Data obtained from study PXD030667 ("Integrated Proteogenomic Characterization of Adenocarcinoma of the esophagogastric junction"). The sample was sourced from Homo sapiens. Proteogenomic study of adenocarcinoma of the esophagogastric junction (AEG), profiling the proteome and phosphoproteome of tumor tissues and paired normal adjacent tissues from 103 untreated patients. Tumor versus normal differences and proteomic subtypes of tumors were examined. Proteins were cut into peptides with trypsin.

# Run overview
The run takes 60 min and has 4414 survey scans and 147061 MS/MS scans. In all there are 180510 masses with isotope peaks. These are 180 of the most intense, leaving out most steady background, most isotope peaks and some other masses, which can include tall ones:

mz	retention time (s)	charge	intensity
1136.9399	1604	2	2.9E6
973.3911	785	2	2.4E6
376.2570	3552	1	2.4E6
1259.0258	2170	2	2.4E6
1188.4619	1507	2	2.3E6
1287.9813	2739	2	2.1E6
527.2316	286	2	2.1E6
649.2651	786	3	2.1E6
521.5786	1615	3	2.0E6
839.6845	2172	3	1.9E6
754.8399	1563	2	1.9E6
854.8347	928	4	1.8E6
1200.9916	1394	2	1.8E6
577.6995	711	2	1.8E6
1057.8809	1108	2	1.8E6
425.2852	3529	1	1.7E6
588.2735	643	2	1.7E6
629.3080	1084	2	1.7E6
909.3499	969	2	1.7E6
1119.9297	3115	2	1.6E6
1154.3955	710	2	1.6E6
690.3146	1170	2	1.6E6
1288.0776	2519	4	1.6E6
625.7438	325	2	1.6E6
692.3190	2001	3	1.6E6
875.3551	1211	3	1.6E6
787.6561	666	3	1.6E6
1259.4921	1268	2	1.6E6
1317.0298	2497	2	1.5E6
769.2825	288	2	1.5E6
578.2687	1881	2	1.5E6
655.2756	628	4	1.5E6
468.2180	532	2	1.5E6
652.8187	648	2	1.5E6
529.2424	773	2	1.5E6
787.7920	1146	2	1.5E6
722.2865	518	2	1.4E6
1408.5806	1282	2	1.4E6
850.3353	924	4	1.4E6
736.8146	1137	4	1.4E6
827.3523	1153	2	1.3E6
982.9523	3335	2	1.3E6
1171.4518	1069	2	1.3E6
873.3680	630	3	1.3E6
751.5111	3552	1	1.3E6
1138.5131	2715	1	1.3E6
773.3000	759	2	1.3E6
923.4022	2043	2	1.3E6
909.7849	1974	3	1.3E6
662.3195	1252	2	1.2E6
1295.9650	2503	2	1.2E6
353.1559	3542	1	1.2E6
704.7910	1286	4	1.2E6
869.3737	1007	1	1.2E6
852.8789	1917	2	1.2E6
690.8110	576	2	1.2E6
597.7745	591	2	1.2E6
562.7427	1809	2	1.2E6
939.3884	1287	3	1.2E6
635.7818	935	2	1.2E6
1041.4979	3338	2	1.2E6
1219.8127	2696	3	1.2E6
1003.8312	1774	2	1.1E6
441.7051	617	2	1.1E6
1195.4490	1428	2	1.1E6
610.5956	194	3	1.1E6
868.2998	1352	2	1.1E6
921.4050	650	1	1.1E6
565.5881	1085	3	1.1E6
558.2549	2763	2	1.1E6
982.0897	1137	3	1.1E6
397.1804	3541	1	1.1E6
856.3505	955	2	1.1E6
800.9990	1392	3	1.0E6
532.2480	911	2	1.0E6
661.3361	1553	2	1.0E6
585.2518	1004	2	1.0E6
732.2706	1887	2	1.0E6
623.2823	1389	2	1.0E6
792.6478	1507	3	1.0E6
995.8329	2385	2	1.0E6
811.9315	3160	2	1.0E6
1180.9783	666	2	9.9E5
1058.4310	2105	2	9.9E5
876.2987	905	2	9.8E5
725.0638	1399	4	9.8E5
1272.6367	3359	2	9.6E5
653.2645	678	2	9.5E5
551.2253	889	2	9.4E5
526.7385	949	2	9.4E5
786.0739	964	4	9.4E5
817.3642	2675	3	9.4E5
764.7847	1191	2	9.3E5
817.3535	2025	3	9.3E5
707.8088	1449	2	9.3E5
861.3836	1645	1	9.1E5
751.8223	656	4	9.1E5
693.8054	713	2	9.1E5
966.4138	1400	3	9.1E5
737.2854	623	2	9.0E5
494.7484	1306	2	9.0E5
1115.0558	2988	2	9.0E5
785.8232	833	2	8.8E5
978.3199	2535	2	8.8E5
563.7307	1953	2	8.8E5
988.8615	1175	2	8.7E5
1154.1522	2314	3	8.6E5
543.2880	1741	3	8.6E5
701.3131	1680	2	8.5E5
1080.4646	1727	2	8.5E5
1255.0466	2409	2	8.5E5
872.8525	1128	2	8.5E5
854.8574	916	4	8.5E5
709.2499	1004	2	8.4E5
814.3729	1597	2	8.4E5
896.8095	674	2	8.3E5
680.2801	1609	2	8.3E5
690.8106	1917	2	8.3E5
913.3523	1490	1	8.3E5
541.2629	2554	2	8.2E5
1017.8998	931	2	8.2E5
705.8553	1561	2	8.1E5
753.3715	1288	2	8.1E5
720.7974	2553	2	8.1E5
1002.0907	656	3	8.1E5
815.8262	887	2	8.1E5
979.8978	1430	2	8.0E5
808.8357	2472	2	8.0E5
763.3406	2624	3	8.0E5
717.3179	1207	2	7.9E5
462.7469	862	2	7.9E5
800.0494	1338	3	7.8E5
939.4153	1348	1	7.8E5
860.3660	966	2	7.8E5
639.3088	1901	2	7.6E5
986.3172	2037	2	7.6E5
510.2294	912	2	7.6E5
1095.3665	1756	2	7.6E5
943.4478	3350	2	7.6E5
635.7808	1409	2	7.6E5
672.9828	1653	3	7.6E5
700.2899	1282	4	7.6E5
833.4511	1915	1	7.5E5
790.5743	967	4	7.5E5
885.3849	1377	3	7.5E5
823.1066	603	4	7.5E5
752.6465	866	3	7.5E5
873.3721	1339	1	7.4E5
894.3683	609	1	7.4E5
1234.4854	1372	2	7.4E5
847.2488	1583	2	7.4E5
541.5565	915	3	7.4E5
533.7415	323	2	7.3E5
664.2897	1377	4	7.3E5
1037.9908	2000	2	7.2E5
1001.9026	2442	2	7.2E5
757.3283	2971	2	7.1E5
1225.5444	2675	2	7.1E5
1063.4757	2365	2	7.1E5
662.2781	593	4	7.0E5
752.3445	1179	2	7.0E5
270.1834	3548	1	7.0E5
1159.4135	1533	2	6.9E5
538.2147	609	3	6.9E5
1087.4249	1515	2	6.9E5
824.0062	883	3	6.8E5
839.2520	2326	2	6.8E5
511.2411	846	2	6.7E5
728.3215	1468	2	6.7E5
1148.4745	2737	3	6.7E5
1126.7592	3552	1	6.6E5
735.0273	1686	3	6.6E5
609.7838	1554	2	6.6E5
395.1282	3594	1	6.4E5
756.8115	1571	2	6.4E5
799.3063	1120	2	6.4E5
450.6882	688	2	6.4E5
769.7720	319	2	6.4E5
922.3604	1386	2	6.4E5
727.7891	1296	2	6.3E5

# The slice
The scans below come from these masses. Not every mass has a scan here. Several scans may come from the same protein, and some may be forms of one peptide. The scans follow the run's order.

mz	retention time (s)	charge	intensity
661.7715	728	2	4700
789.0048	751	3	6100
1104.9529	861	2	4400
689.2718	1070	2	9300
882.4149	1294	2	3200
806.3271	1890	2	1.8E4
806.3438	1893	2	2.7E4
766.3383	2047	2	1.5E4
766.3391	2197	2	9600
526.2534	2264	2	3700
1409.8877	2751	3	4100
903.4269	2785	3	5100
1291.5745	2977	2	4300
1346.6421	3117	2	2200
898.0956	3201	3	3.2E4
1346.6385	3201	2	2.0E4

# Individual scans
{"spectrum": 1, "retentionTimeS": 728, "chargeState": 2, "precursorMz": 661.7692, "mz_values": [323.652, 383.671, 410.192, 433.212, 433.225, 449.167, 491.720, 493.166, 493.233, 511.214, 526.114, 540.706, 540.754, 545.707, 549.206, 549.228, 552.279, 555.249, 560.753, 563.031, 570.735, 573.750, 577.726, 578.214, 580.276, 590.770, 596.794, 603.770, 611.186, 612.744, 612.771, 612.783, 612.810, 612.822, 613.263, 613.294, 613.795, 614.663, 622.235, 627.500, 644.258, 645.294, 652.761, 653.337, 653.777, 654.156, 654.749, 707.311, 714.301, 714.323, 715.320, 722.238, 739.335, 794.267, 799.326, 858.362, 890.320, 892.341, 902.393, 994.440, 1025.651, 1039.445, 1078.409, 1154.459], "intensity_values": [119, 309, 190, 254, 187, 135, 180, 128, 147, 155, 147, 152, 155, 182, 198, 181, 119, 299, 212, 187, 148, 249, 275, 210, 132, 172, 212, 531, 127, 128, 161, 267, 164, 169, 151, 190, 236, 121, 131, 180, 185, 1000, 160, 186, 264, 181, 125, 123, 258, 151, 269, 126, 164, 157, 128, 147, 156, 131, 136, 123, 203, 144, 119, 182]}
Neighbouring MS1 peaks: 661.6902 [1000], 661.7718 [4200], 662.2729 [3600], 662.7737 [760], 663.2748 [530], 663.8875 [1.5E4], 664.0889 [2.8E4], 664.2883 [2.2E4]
Fragment assignments:
433.212,y(4)
493.233,b(6)-18
540.706,y(10)-17^2
549.206,y(10)^2
577.726,y(11)^2
580.276,b(7)-98
612.783,p-98^2
645.294,y(6)
652.761,p-18^2
714.323,y(7)-98
794.267,y(7)-18
890.320,b(9)
902.393,y(9)-98
1154.459,y(11)
Likeliest peptide: PAGPSTS(+79.97)PDGNSR
Reliability: probable
Other contenders: PAGPS(+79.97)TSPDGNSR (unlikely)
Too few site-determining ions to place the modification firmly.

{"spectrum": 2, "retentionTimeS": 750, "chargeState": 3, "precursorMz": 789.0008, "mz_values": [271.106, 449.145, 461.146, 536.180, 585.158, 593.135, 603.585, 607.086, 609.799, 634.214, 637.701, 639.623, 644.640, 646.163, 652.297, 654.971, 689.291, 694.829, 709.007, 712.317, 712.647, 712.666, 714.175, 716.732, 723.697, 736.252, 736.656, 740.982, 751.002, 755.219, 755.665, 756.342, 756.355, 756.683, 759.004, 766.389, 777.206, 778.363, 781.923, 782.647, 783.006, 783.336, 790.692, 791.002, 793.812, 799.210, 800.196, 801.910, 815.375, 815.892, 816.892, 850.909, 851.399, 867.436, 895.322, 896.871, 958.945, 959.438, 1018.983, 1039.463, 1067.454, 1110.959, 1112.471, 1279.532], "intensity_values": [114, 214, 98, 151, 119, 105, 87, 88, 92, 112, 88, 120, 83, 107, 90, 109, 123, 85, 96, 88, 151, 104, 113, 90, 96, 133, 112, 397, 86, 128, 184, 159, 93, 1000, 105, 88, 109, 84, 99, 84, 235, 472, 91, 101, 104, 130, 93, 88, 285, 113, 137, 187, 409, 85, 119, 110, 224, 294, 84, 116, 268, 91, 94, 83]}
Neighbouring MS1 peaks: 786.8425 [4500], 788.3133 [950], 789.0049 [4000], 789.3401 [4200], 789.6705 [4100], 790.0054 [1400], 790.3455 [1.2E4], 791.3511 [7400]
Fragment assignments:
271.106,b(4)-18
449.145,b(5)
536.180,b(6)
736.252,b(8)
756.355,p-98^3
766.389,y(15)-98^2
778.363,y(14)-17^2
783.006,p-18^3
783.336,p-17^3
793.812,b(17)^2
801.910,y(16)-98^2
815.375,y(15)^2
850.909,y(16)^2
958.945,y(18)^2
1067.454,y(20)^2
Likeliest peptide: GSSGC(+57.02)SEAGGAGHEEGRAS(+79.97)PLRR
Reliability: probable

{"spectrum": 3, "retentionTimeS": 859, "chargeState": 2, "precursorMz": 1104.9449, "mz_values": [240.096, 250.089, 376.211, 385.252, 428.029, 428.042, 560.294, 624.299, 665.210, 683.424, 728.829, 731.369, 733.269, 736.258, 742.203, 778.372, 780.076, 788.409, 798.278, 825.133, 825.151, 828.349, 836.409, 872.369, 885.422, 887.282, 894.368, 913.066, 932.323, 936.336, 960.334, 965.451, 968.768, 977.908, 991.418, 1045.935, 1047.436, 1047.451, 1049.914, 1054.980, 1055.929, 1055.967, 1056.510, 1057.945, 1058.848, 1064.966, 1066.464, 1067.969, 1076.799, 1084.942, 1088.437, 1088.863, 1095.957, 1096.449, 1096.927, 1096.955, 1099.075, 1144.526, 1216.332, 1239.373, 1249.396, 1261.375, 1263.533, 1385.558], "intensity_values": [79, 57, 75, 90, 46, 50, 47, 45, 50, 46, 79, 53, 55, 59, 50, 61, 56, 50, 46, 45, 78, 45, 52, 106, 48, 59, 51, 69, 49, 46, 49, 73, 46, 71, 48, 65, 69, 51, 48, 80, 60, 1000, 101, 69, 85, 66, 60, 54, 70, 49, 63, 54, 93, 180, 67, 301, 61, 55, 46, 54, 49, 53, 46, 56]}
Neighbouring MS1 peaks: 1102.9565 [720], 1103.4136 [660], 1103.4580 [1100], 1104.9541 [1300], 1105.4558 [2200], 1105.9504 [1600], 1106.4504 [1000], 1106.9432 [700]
Fragment assignments:
385.252,y(3)
665.210,b(7)
728.829,y(14)-17^2
736.258,b(8)
828.349,y(16)-18^2
836.409,y(7)
872.369,y(17)-17^2
960.334,b(12)-18
965.451,y(8)
1055.967,p-98^2
1095.957,p-18^2
1096.449,p-17^2
1096.955,p-17^2 13C
Likeliest peptide: GSSGC(+57.02)SEAGGAGHEEGRAS(+79.97)PLR
Reliability: possible

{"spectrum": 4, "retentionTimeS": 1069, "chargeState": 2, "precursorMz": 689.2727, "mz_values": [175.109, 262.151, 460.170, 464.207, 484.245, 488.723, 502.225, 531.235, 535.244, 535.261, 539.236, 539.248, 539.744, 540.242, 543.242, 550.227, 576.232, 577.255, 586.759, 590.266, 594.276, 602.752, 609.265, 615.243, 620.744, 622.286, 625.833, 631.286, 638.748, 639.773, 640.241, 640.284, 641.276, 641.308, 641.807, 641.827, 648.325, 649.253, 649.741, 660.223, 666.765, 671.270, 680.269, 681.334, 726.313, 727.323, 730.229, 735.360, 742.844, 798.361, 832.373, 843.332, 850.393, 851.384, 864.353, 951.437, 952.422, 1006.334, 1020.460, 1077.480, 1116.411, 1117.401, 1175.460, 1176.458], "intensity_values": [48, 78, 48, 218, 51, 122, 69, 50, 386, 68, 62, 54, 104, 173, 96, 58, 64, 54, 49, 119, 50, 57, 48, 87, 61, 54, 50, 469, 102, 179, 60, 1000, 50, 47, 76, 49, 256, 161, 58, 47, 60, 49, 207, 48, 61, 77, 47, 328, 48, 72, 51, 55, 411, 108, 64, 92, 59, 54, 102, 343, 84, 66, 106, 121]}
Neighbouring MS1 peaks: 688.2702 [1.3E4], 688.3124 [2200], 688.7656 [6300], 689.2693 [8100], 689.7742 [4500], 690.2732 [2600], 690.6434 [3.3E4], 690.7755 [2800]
Fragment assignments:
175.109,a(2)
262.151,y(2)
464.207,y(4)
535.244,y(5)
539.248,y(11)-98^2
638.748,y(12)^2
640.284,p-98^2
648.325,y(6)
680.269,p-18^2
730.229,b(7)
735.360,y(7)
832.373,y(8)-18
850.393,y(8)
951.437,y(9)
1020.460,y(10)-98
1077.480,y(11)-98
1116.411,b(11)
1175.460,y(11)
1176.458,y(11) 13C
Likeliest peptide: TTGS(+79.97)TDSLASDSR
Reliability: confident

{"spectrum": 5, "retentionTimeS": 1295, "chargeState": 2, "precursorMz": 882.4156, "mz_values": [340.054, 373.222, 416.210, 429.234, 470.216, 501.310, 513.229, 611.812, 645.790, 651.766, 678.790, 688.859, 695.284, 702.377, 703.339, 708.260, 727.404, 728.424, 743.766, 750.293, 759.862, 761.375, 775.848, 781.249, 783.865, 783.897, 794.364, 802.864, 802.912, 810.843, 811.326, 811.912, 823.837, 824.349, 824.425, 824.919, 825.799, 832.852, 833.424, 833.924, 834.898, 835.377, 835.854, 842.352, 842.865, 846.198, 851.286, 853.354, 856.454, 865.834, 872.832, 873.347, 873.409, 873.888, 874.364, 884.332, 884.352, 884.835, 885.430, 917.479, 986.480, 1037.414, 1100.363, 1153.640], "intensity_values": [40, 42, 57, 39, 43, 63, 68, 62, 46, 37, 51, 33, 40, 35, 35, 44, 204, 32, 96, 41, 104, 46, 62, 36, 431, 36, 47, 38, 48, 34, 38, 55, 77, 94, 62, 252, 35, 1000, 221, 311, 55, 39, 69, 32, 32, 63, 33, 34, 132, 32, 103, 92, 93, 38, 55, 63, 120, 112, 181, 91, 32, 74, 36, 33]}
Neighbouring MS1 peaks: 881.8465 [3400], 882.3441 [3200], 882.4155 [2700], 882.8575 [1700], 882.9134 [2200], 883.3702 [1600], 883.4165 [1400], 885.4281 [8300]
Fragment assignments:
373.222,y(3)
501.310,y(4)
513.229,b(6)-98
708.260,b(7)
727.404,y(6)
759.862,y(13)^2
794.364,y(14)-18^2
833.424,p-98^2
833.924,p-98^2 13C
856.454,y(7)
873.409,p-18^2
873.888,p-17^2
1037.414,b(10)
1153.640,y(10)
Likeliest peptide: TGSPTS(+79.97)PTVEPEKPTR
Reliability: possible
Other contenders: TGSPT(+79.97)SPTVEPEKPTR (unlikely)
Too few site-determining ions to place the modification firmly.

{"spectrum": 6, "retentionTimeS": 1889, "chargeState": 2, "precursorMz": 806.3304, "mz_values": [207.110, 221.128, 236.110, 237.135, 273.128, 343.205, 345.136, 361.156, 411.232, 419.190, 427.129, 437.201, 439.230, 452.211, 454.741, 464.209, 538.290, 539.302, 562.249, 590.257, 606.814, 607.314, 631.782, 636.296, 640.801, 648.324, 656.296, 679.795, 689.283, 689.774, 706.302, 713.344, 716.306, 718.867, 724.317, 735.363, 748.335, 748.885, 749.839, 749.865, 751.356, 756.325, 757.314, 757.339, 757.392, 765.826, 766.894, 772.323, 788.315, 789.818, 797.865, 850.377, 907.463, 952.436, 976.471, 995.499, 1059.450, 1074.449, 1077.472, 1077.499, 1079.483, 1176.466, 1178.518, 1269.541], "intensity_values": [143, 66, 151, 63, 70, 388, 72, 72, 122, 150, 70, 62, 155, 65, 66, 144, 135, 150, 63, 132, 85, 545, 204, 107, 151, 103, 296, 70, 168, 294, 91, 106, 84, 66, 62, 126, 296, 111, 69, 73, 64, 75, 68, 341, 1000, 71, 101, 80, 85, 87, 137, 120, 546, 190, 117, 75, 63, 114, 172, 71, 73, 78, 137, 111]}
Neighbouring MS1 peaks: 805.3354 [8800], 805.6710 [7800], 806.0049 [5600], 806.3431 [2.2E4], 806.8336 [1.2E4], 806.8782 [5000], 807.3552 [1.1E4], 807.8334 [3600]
Relative to scan 4, this peptide measures about 234.12 Da heavier. Shared peaks include scan 4's y(4), y(6), y(7) and y(8).
Fragment assignments:
207.110,a(2)
419.190,b(4)-18
437.201,b(4)
464.209,y(4)
648.324,y(6)
689.283,y(13)^2
735.363,y(7)
757.339,p-98^2
850.377,y(8)
1077.472,y(11)-98
1178.518,y(12)-98
Likeliest peptide: SFTTGS(+79.97)TDSLASDSR
Reliability: likely
Other contenders: SFTTGST(+79.97)DSLASDSR (unlikely)
Too few site-determining ions to place the modification firmly.

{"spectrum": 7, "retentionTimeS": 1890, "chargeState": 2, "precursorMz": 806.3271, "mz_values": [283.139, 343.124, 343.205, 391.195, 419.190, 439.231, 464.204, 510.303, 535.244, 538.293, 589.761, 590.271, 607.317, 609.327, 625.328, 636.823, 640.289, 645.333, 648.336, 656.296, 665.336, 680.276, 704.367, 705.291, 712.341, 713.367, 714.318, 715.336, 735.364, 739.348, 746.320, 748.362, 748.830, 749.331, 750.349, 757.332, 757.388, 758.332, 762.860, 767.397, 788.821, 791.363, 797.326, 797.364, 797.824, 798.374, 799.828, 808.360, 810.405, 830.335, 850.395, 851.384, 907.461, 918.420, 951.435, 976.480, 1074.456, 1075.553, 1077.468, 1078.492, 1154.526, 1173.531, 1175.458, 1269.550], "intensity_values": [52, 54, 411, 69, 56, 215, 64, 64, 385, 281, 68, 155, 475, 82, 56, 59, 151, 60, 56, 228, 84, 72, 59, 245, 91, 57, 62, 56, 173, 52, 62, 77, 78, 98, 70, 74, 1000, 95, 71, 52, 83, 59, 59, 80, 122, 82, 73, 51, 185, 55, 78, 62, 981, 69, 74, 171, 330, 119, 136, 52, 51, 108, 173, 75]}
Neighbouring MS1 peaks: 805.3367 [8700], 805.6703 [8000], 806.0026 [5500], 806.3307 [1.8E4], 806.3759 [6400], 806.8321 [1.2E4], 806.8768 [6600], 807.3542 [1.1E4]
Compared with scan 4, this peptide measures about 234.11 Da heavier. The peaks in common include that scan's y(4), y(5), y(6), y(7), y(8), y(9) and y(11).
Fragment assignments:
419.190,b(4)-18
464.204,y(4)
535.244,y(5)
589.761,y(12)-98^2
640.289,y(13)-98^2
648.336,y(6)
680.276,y(13)-18^2
735.364,y(7)
757.332,p-98^2
797.326,p-18^2
797.824,p-17^2
850.395,y(8)
951.435,y(9)
1077.468,y(11)-98
1175.458,y(11)
Likeliest peptide: SFTTGS(+79.97)TDSLASDSR
Reliability: probable

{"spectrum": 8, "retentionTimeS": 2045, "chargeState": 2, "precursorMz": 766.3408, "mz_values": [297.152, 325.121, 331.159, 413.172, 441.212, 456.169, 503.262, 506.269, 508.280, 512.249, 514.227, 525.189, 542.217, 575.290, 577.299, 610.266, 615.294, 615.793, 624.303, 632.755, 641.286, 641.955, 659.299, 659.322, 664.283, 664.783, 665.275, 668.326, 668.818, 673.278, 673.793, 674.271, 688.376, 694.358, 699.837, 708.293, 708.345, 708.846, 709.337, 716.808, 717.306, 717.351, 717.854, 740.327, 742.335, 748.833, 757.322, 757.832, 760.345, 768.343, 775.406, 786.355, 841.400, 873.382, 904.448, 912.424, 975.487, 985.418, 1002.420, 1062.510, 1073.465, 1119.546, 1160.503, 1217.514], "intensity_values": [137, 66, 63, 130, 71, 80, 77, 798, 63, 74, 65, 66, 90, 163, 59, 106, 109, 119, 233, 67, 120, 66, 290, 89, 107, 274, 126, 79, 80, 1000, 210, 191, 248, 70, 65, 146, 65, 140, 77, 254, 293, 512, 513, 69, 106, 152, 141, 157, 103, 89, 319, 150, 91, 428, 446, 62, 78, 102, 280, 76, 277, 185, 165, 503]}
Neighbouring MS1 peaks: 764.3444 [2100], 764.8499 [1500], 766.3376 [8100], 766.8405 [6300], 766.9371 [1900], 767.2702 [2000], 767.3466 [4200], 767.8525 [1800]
Fragment assignments:
297.152,b(3)-18
441.212,b(5)-18
506.269,y(4)
512.249,b(6)-18
575.290,y(5)-98
624.303,y(12)-98^2
641.286,b(7)-18
659.299,b(7)
664.283,y(12)-18^2
664.783,y(12)-17^2
673.278,y(5)
688.376,y(6)-98
708.293,y(13)-17^2
716.808,y(13)^2
717.306,y(13)^2 13C
717.351,p-98^2
717.854,p-98^2 13C
757.832,p-17^2
768.343,y(6)-18
775.406,y(7)-98
786.355,y(6)
841.400,b(9)-18
873.382,y(7)
904.448,y(8)-98
975.487,y(9)-98
985.418,y(8)-17
1002.420,y(8)
1062.510,y(10)-98
1073.465,y(9)
1119.546,y(11)-98
1160.503,y(10)
1217.514,y(11)
Likeliest peptide: VSQGSAESLS(+79.97)PSFR
Reliability: probable

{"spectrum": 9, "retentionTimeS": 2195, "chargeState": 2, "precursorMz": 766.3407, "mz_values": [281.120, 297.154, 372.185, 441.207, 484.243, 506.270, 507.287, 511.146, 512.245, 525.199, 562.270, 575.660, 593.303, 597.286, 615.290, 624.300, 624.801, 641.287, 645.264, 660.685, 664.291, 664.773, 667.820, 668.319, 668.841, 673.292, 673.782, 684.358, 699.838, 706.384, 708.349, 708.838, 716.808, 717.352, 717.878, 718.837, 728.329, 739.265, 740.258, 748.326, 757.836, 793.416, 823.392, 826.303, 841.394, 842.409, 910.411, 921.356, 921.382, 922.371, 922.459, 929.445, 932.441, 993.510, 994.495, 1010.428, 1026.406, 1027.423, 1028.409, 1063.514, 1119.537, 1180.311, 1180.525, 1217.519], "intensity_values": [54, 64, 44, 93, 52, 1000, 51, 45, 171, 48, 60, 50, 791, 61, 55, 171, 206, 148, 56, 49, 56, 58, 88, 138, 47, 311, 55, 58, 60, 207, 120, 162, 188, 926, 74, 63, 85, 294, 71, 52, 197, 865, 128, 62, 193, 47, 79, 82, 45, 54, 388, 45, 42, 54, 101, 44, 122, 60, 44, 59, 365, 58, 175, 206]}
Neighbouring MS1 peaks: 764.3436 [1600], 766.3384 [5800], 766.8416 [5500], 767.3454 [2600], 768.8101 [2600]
The same precursor as scan 8, but 2 min later. A modification may sit on another residue here, which would move the fragments between the two sites. Recurring here: scan 8's y(4), y(11) and y(13)^2.
Fragment assignments:
297.154,b(3)-18
372.185,b(4)
441.207,b(5)-98
506.270,y(4)
512.245,b(6)-98
593.303,y(5)
624.300,y(12)-98^2
624.801,y(12)-98^2 13C
641.287,b(7)-98
664.291,y(12)-18^2
664.773,y(12)-17^2
667.820,y(13)-98^2
668.319,y(13)-98^2 13C
673.292,y(12)^2
706.384,y(6)
716.808,y(13)^2
717.352,p-98^2
728.329,b(8)-98
739.265,b(7)
757.836,p-17^2
793.416,y(7)
826.303,b(8)
841.394,b(9)-98
921.382,b(9)-18
922.459,y(8)
993.510,y(9)
1026.406,b(10)
1119.537,y(11)-98
1217.519,y(11)
Likeliest peptide: VSQGS(+79.97)AESLSPSFR
Reliability: confident

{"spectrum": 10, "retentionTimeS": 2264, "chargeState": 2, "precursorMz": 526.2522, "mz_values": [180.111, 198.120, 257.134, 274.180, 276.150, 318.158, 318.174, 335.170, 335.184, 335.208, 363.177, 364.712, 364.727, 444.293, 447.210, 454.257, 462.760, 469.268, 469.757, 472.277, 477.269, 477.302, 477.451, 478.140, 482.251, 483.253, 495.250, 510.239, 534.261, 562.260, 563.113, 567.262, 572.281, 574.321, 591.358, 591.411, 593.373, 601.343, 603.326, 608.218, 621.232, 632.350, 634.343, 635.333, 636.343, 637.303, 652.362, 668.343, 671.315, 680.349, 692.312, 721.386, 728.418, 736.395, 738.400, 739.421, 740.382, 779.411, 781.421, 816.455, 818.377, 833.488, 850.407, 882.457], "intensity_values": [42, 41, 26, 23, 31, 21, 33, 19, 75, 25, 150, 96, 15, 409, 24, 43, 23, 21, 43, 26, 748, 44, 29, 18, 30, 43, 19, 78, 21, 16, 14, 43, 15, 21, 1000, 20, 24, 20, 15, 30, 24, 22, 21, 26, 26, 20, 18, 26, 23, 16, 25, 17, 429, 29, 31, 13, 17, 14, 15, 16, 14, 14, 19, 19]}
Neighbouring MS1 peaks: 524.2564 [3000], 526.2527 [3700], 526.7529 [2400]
Fragment assignments:
363.177,b(4)-98
364.712,y(6)^2
444.293,y(4)
477.269,p-98^2
510.239,b(5)-98
567.262,b(6)-98
591.358,y(5)
608.218,b(5)
680.349,b(7)-98
728.418,y(6)
779.411,b(8)-98
Likeliest peptide: GS(+79.97)VHFGLVR
Reliability: confident

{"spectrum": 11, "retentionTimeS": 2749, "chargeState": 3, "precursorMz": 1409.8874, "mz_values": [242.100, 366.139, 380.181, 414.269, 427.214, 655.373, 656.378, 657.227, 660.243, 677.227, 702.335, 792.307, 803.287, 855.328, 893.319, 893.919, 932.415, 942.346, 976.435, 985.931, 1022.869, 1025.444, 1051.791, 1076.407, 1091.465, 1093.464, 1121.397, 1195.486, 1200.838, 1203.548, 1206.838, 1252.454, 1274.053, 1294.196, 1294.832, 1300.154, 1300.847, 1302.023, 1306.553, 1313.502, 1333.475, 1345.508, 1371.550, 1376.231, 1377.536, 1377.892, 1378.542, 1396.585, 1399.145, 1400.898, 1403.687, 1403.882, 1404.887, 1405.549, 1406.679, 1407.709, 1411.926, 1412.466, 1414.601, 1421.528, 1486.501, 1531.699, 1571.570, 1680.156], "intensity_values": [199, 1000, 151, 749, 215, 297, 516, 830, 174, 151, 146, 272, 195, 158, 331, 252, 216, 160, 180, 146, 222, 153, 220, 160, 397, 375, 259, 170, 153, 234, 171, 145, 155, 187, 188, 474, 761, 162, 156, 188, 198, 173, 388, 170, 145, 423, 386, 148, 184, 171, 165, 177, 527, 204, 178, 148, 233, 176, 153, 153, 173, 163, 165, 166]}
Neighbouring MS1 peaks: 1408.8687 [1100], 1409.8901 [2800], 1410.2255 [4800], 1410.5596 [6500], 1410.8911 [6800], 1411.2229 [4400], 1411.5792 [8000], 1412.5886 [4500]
Fragment assignments:
414.269,y(4)
427.214,b(4)
655.373,y(7)
702.335,y(13)^2
855.328,b(8)-18
976.435,y(18)-18^2
1093.464,y(20)^2
1121.397,b(20)-17^2
1203.548,y(11)
1300.154,y(35)^3
1403.687,y(13)
1403.882,p-18^3
Likeliest peptide: ESLPSEDDSDQRC(+57.02)S(+79.97)PSGDSEGGEYC(+57.02)SILDC(+57.02)C(+57.02)PGSPVAK
Reliability: unlikely
Other contenders: ESLPS(+79.97)EDDSDQRC(+57.02)SPSGDSEGGEYC(+57.02)SILDC(+57.02)C(+57.02)PGSPVAK (unlikely); ES(+79.97)LPSEDDSDQRC(+57.02)SPSGDSEGGEYC(+57.02)SILDC(+57.02)C(+57.02)PGSPVAK (unlikely); ESLPSEDDSDQRC(+57.02)SPSGDSEGGEY(+79.97)C(+57.02)SILDC(+57.02)C(+57.02)PGSPVAK (unlikely)
Too few site-determining ions to place the modification firmly.

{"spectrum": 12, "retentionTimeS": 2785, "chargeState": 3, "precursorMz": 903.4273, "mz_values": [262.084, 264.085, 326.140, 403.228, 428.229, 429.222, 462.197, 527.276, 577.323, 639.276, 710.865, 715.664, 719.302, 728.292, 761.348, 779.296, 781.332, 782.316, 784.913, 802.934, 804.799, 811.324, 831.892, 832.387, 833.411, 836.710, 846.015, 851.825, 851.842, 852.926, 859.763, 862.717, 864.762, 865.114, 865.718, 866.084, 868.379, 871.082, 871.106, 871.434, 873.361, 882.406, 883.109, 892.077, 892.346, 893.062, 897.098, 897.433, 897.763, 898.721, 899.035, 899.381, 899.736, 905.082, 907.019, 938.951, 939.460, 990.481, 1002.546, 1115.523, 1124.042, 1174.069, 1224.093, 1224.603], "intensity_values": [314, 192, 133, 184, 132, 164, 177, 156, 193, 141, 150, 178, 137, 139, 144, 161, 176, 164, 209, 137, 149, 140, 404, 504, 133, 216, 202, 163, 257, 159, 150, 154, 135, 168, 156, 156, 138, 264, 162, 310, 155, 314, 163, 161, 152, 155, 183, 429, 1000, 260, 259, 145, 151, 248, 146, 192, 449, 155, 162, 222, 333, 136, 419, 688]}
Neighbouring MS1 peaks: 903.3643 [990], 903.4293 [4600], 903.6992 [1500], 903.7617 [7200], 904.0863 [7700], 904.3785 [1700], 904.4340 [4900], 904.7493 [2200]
Fragment assignments:
262.084,b(2)
462.197,b(4)
577.323,y(10)^2
710.865,y(13)-98^2
719.302,b(6)
831.892,y(15)^2
832.387,b(7)
833.411,y(16)-98^2
882.406,y(16)^2
897.433,p-18^3
897.763,p-17^3
938.951,y(17)^2
1115.523,y(20)-17^2
1124.042,y(20)^2
1224.093,y(22)^2
1224.603,y(22)^2 13C
Likeliest peptide: NM(+15.99)TVEQLLTGSPTS(+79.97)PTVEPEKPTR
Reliability: possible
Other contenders: NM(+15.99)TVEQLLTGSPTSPT(+79.97)VEPEKPTR (unlikely); NM(+15.99)TVEQLLTGSPTSPTVEPEKPT(+79.97)R (unlikely); NM(+15.99)TVEQLLTGSPT(+79.97)SPTVEPEKPTR (unlikely)
Too few site-determining ions to place the modification firmly.

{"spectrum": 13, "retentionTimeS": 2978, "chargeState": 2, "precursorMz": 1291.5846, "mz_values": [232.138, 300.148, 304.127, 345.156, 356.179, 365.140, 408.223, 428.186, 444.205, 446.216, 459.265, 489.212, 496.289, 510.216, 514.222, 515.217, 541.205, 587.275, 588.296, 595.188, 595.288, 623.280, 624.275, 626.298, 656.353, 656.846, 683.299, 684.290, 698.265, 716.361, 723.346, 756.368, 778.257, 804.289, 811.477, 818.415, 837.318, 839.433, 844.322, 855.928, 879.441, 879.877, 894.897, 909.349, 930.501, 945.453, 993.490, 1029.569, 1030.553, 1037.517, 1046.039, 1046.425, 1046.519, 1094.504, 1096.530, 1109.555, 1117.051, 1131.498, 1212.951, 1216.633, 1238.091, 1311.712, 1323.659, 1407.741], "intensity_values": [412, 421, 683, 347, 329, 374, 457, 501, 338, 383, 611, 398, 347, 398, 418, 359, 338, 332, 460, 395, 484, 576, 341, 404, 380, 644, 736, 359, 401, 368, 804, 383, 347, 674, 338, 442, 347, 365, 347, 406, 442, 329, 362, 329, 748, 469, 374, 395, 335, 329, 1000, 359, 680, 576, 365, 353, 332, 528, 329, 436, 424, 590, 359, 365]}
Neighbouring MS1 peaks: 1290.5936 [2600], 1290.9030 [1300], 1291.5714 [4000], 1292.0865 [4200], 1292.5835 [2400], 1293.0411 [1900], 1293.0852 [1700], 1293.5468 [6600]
Fragment assignments:
232.138,y(2)
459.265,y(4)
588.296,y(5)
716.361,y(6)
804.289,b(8)-18
909.349,b(9)
930.501,y(8)
1029.569,y(9)
1094.504,y(21)^2
1407.741,y(13)
Likeliest peptide: SFC(+57.02)PGGTDSVS(+79.97)PPPSVITQENLGR
Reliability: likely
Other contenders: SFC(+57.02)PGGTDS(+79.97)VSPPPSVITQENLGR (unlikely)
Too few site-determining ions to place the modification firmly.

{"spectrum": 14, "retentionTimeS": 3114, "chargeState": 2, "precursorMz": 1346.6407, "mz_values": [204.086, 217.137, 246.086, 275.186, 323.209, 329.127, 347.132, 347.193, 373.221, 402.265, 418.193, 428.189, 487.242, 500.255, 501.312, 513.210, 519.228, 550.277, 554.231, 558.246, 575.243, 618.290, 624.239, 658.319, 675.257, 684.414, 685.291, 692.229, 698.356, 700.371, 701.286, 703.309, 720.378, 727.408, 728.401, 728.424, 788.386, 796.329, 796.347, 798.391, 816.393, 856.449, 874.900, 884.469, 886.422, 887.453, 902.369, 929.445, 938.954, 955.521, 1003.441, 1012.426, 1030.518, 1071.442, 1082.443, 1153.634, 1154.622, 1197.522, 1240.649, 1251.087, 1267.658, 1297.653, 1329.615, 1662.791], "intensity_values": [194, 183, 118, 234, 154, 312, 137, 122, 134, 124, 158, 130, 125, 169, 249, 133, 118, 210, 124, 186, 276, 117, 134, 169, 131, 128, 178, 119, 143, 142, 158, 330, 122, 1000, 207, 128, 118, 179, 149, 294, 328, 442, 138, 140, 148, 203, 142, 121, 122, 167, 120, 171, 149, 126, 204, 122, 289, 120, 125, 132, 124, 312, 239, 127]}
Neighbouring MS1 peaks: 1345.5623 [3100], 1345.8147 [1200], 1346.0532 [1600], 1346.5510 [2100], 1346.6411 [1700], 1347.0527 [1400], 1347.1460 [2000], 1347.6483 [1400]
Fragment assignments:
246.086,b(2)
329.127,b(3)-18
347.132,b(3)
373.221,y(3)
428.189,b(4)-18
501.312,y(4)
575.243,b(5)
685.291,b(6)-18
703.309,b(6)
727.408,y(6)
798.391,b(7)-18
816.393,b(7)
856.449,y(7)
938.954,y(17)^2
955.521,y(8)
1030.518,b(9)
1153.634,y(10)
1240.649,y(11)
1251.087,b(23)-17^2
1297.653,p-98^2
1662.791,y(15)
Likeliest peptide: NMTVEQLLTGS(+79.97)PTSPTVEPEKPTR
Reliability: possible
Other contenders: NMTVEQLLTGSPT(+79.97)SPTVEPEKPTR (unlikely); NMTVEQLLTGSPTS(+79.97)PTVEPEKPTR (unlikely); NMTVEQLLT(+79.97)GSPTSPTVEPEKPTR (unlikely)
Too few site-determining ions to place the modification firmly.

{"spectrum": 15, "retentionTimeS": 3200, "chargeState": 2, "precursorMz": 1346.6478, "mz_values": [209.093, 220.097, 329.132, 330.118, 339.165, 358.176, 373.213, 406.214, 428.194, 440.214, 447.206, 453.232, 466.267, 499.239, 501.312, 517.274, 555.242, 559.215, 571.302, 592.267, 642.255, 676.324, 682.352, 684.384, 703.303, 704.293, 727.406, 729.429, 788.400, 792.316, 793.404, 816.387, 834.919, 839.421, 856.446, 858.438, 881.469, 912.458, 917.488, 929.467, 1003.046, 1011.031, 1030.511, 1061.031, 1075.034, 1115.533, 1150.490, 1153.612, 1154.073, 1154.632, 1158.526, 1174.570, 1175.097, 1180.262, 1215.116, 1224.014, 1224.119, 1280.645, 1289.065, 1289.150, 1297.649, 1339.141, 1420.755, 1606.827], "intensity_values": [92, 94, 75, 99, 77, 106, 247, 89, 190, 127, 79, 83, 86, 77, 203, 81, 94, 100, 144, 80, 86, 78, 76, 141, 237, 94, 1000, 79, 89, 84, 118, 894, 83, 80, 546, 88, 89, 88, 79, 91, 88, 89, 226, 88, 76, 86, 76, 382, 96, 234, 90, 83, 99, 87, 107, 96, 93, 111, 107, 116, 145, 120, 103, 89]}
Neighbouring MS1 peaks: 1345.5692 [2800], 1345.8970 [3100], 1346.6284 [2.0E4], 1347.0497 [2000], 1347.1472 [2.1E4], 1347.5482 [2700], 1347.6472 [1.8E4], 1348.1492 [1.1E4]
Fragment assignments:
373.213,y(3)
428.194,b(4)-18
501.312,y(4)
703.303,b(6)
727.406,y(6)
816.387,b(7)
839.421,y(7)-17
856.446,y(7)
929.467,b(8)
1030.511,b(9)
1115.533,y(20)-17^2
1153.612,y(10)
1174.570,b(11)
1297.649,p-98^2
Likeliest peptide: NMTVEQLLTGSPTS(+79.97)PTVEPEKPTR
Reliability: probable

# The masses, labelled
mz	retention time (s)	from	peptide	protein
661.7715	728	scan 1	PAGPSTS(+79.97)PDGNSR (site uncertain)	PRAG1
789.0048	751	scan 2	GSSGC(+57.02)SEAGGAGHEEGRAS(+79.97)PLRR	UBE2O
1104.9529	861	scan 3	GSSGC(+57.02)SEAGGAGHEEGRAS(+79.97)PLR (uncertain)	UBE2O, if the peptide is right
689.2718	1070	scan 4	TTGS(+79.97)TDSLASDSR	PRAG1
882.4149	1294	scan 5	TGSPTS(+79.97)PTVEPEKPTR (only a guess)	UBE2O, if the peptide is right
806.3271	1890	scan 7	SFTTGS(+79.97)TDSLASDSR	PRAG1
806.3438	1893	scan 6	SFTTGS(+79.97)TDSLASDSR (site uncertain)	PRAG1
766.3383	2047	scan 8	VSQGSAESLS(+79.97)PSFR	PRAG1
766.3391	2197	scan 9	VSQGS(+79.97)AESLSPSFR	PRAG1
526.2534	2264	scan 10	GS(+79.97)VHFGLVR	UBE2O
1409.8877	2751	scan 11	ESLPSEDDSDQRC(+57.02)S(+79.97)PSGDSEGGEYC(+57.02)SILDC(+57.02)C(+57.02)PGSPVAK (only a guess)	PRAG1, if the peptide is right
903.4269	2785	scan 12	NM(+15.99)TVEQLLTGSPTS(+79.97)PTVEPEKPTR (site uncertain)	UBE2O
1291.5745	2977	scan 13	SFC(+57.02)PGGTDSVS(+79.97)PPPSVITQENLGR (site uncertain)	UBE2O
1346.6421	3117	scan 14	NMTVEQLLTGS(+79.97)PTSPTVEPEKPTR (site uncertain)	UBE2O
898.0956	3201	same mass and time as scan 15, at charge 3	NMTVEQLLTGSPTS(+79.97)PTVEPEKPTR	UBE2O
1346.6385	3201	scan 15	NMTVEQLLTGSPTS(+79.97)PTVEPEKPTR	UBE2O

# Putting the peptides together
- Scans 1, 4, 6, 7, 8 and 9: 4 peptides of Inactive tyrosine-protein kinase PRAG1 (PRAG1, Q86YV5). These scans cover residues 142-154, 736-749 and 754-768 of its 1406 residues. Scan 11 may belong here too.
- Scans 2, 10, 12, 13, 14 and 15: 4 peptides of (E3-independent) E2 ubiquitin-conjugating enzyme (UBE2O, Q9C0C9). These scans cover residues 72-80, 97-119, 312-335 and 826-849 of its 1292 residues. Scans 3 and 5 may belong here too.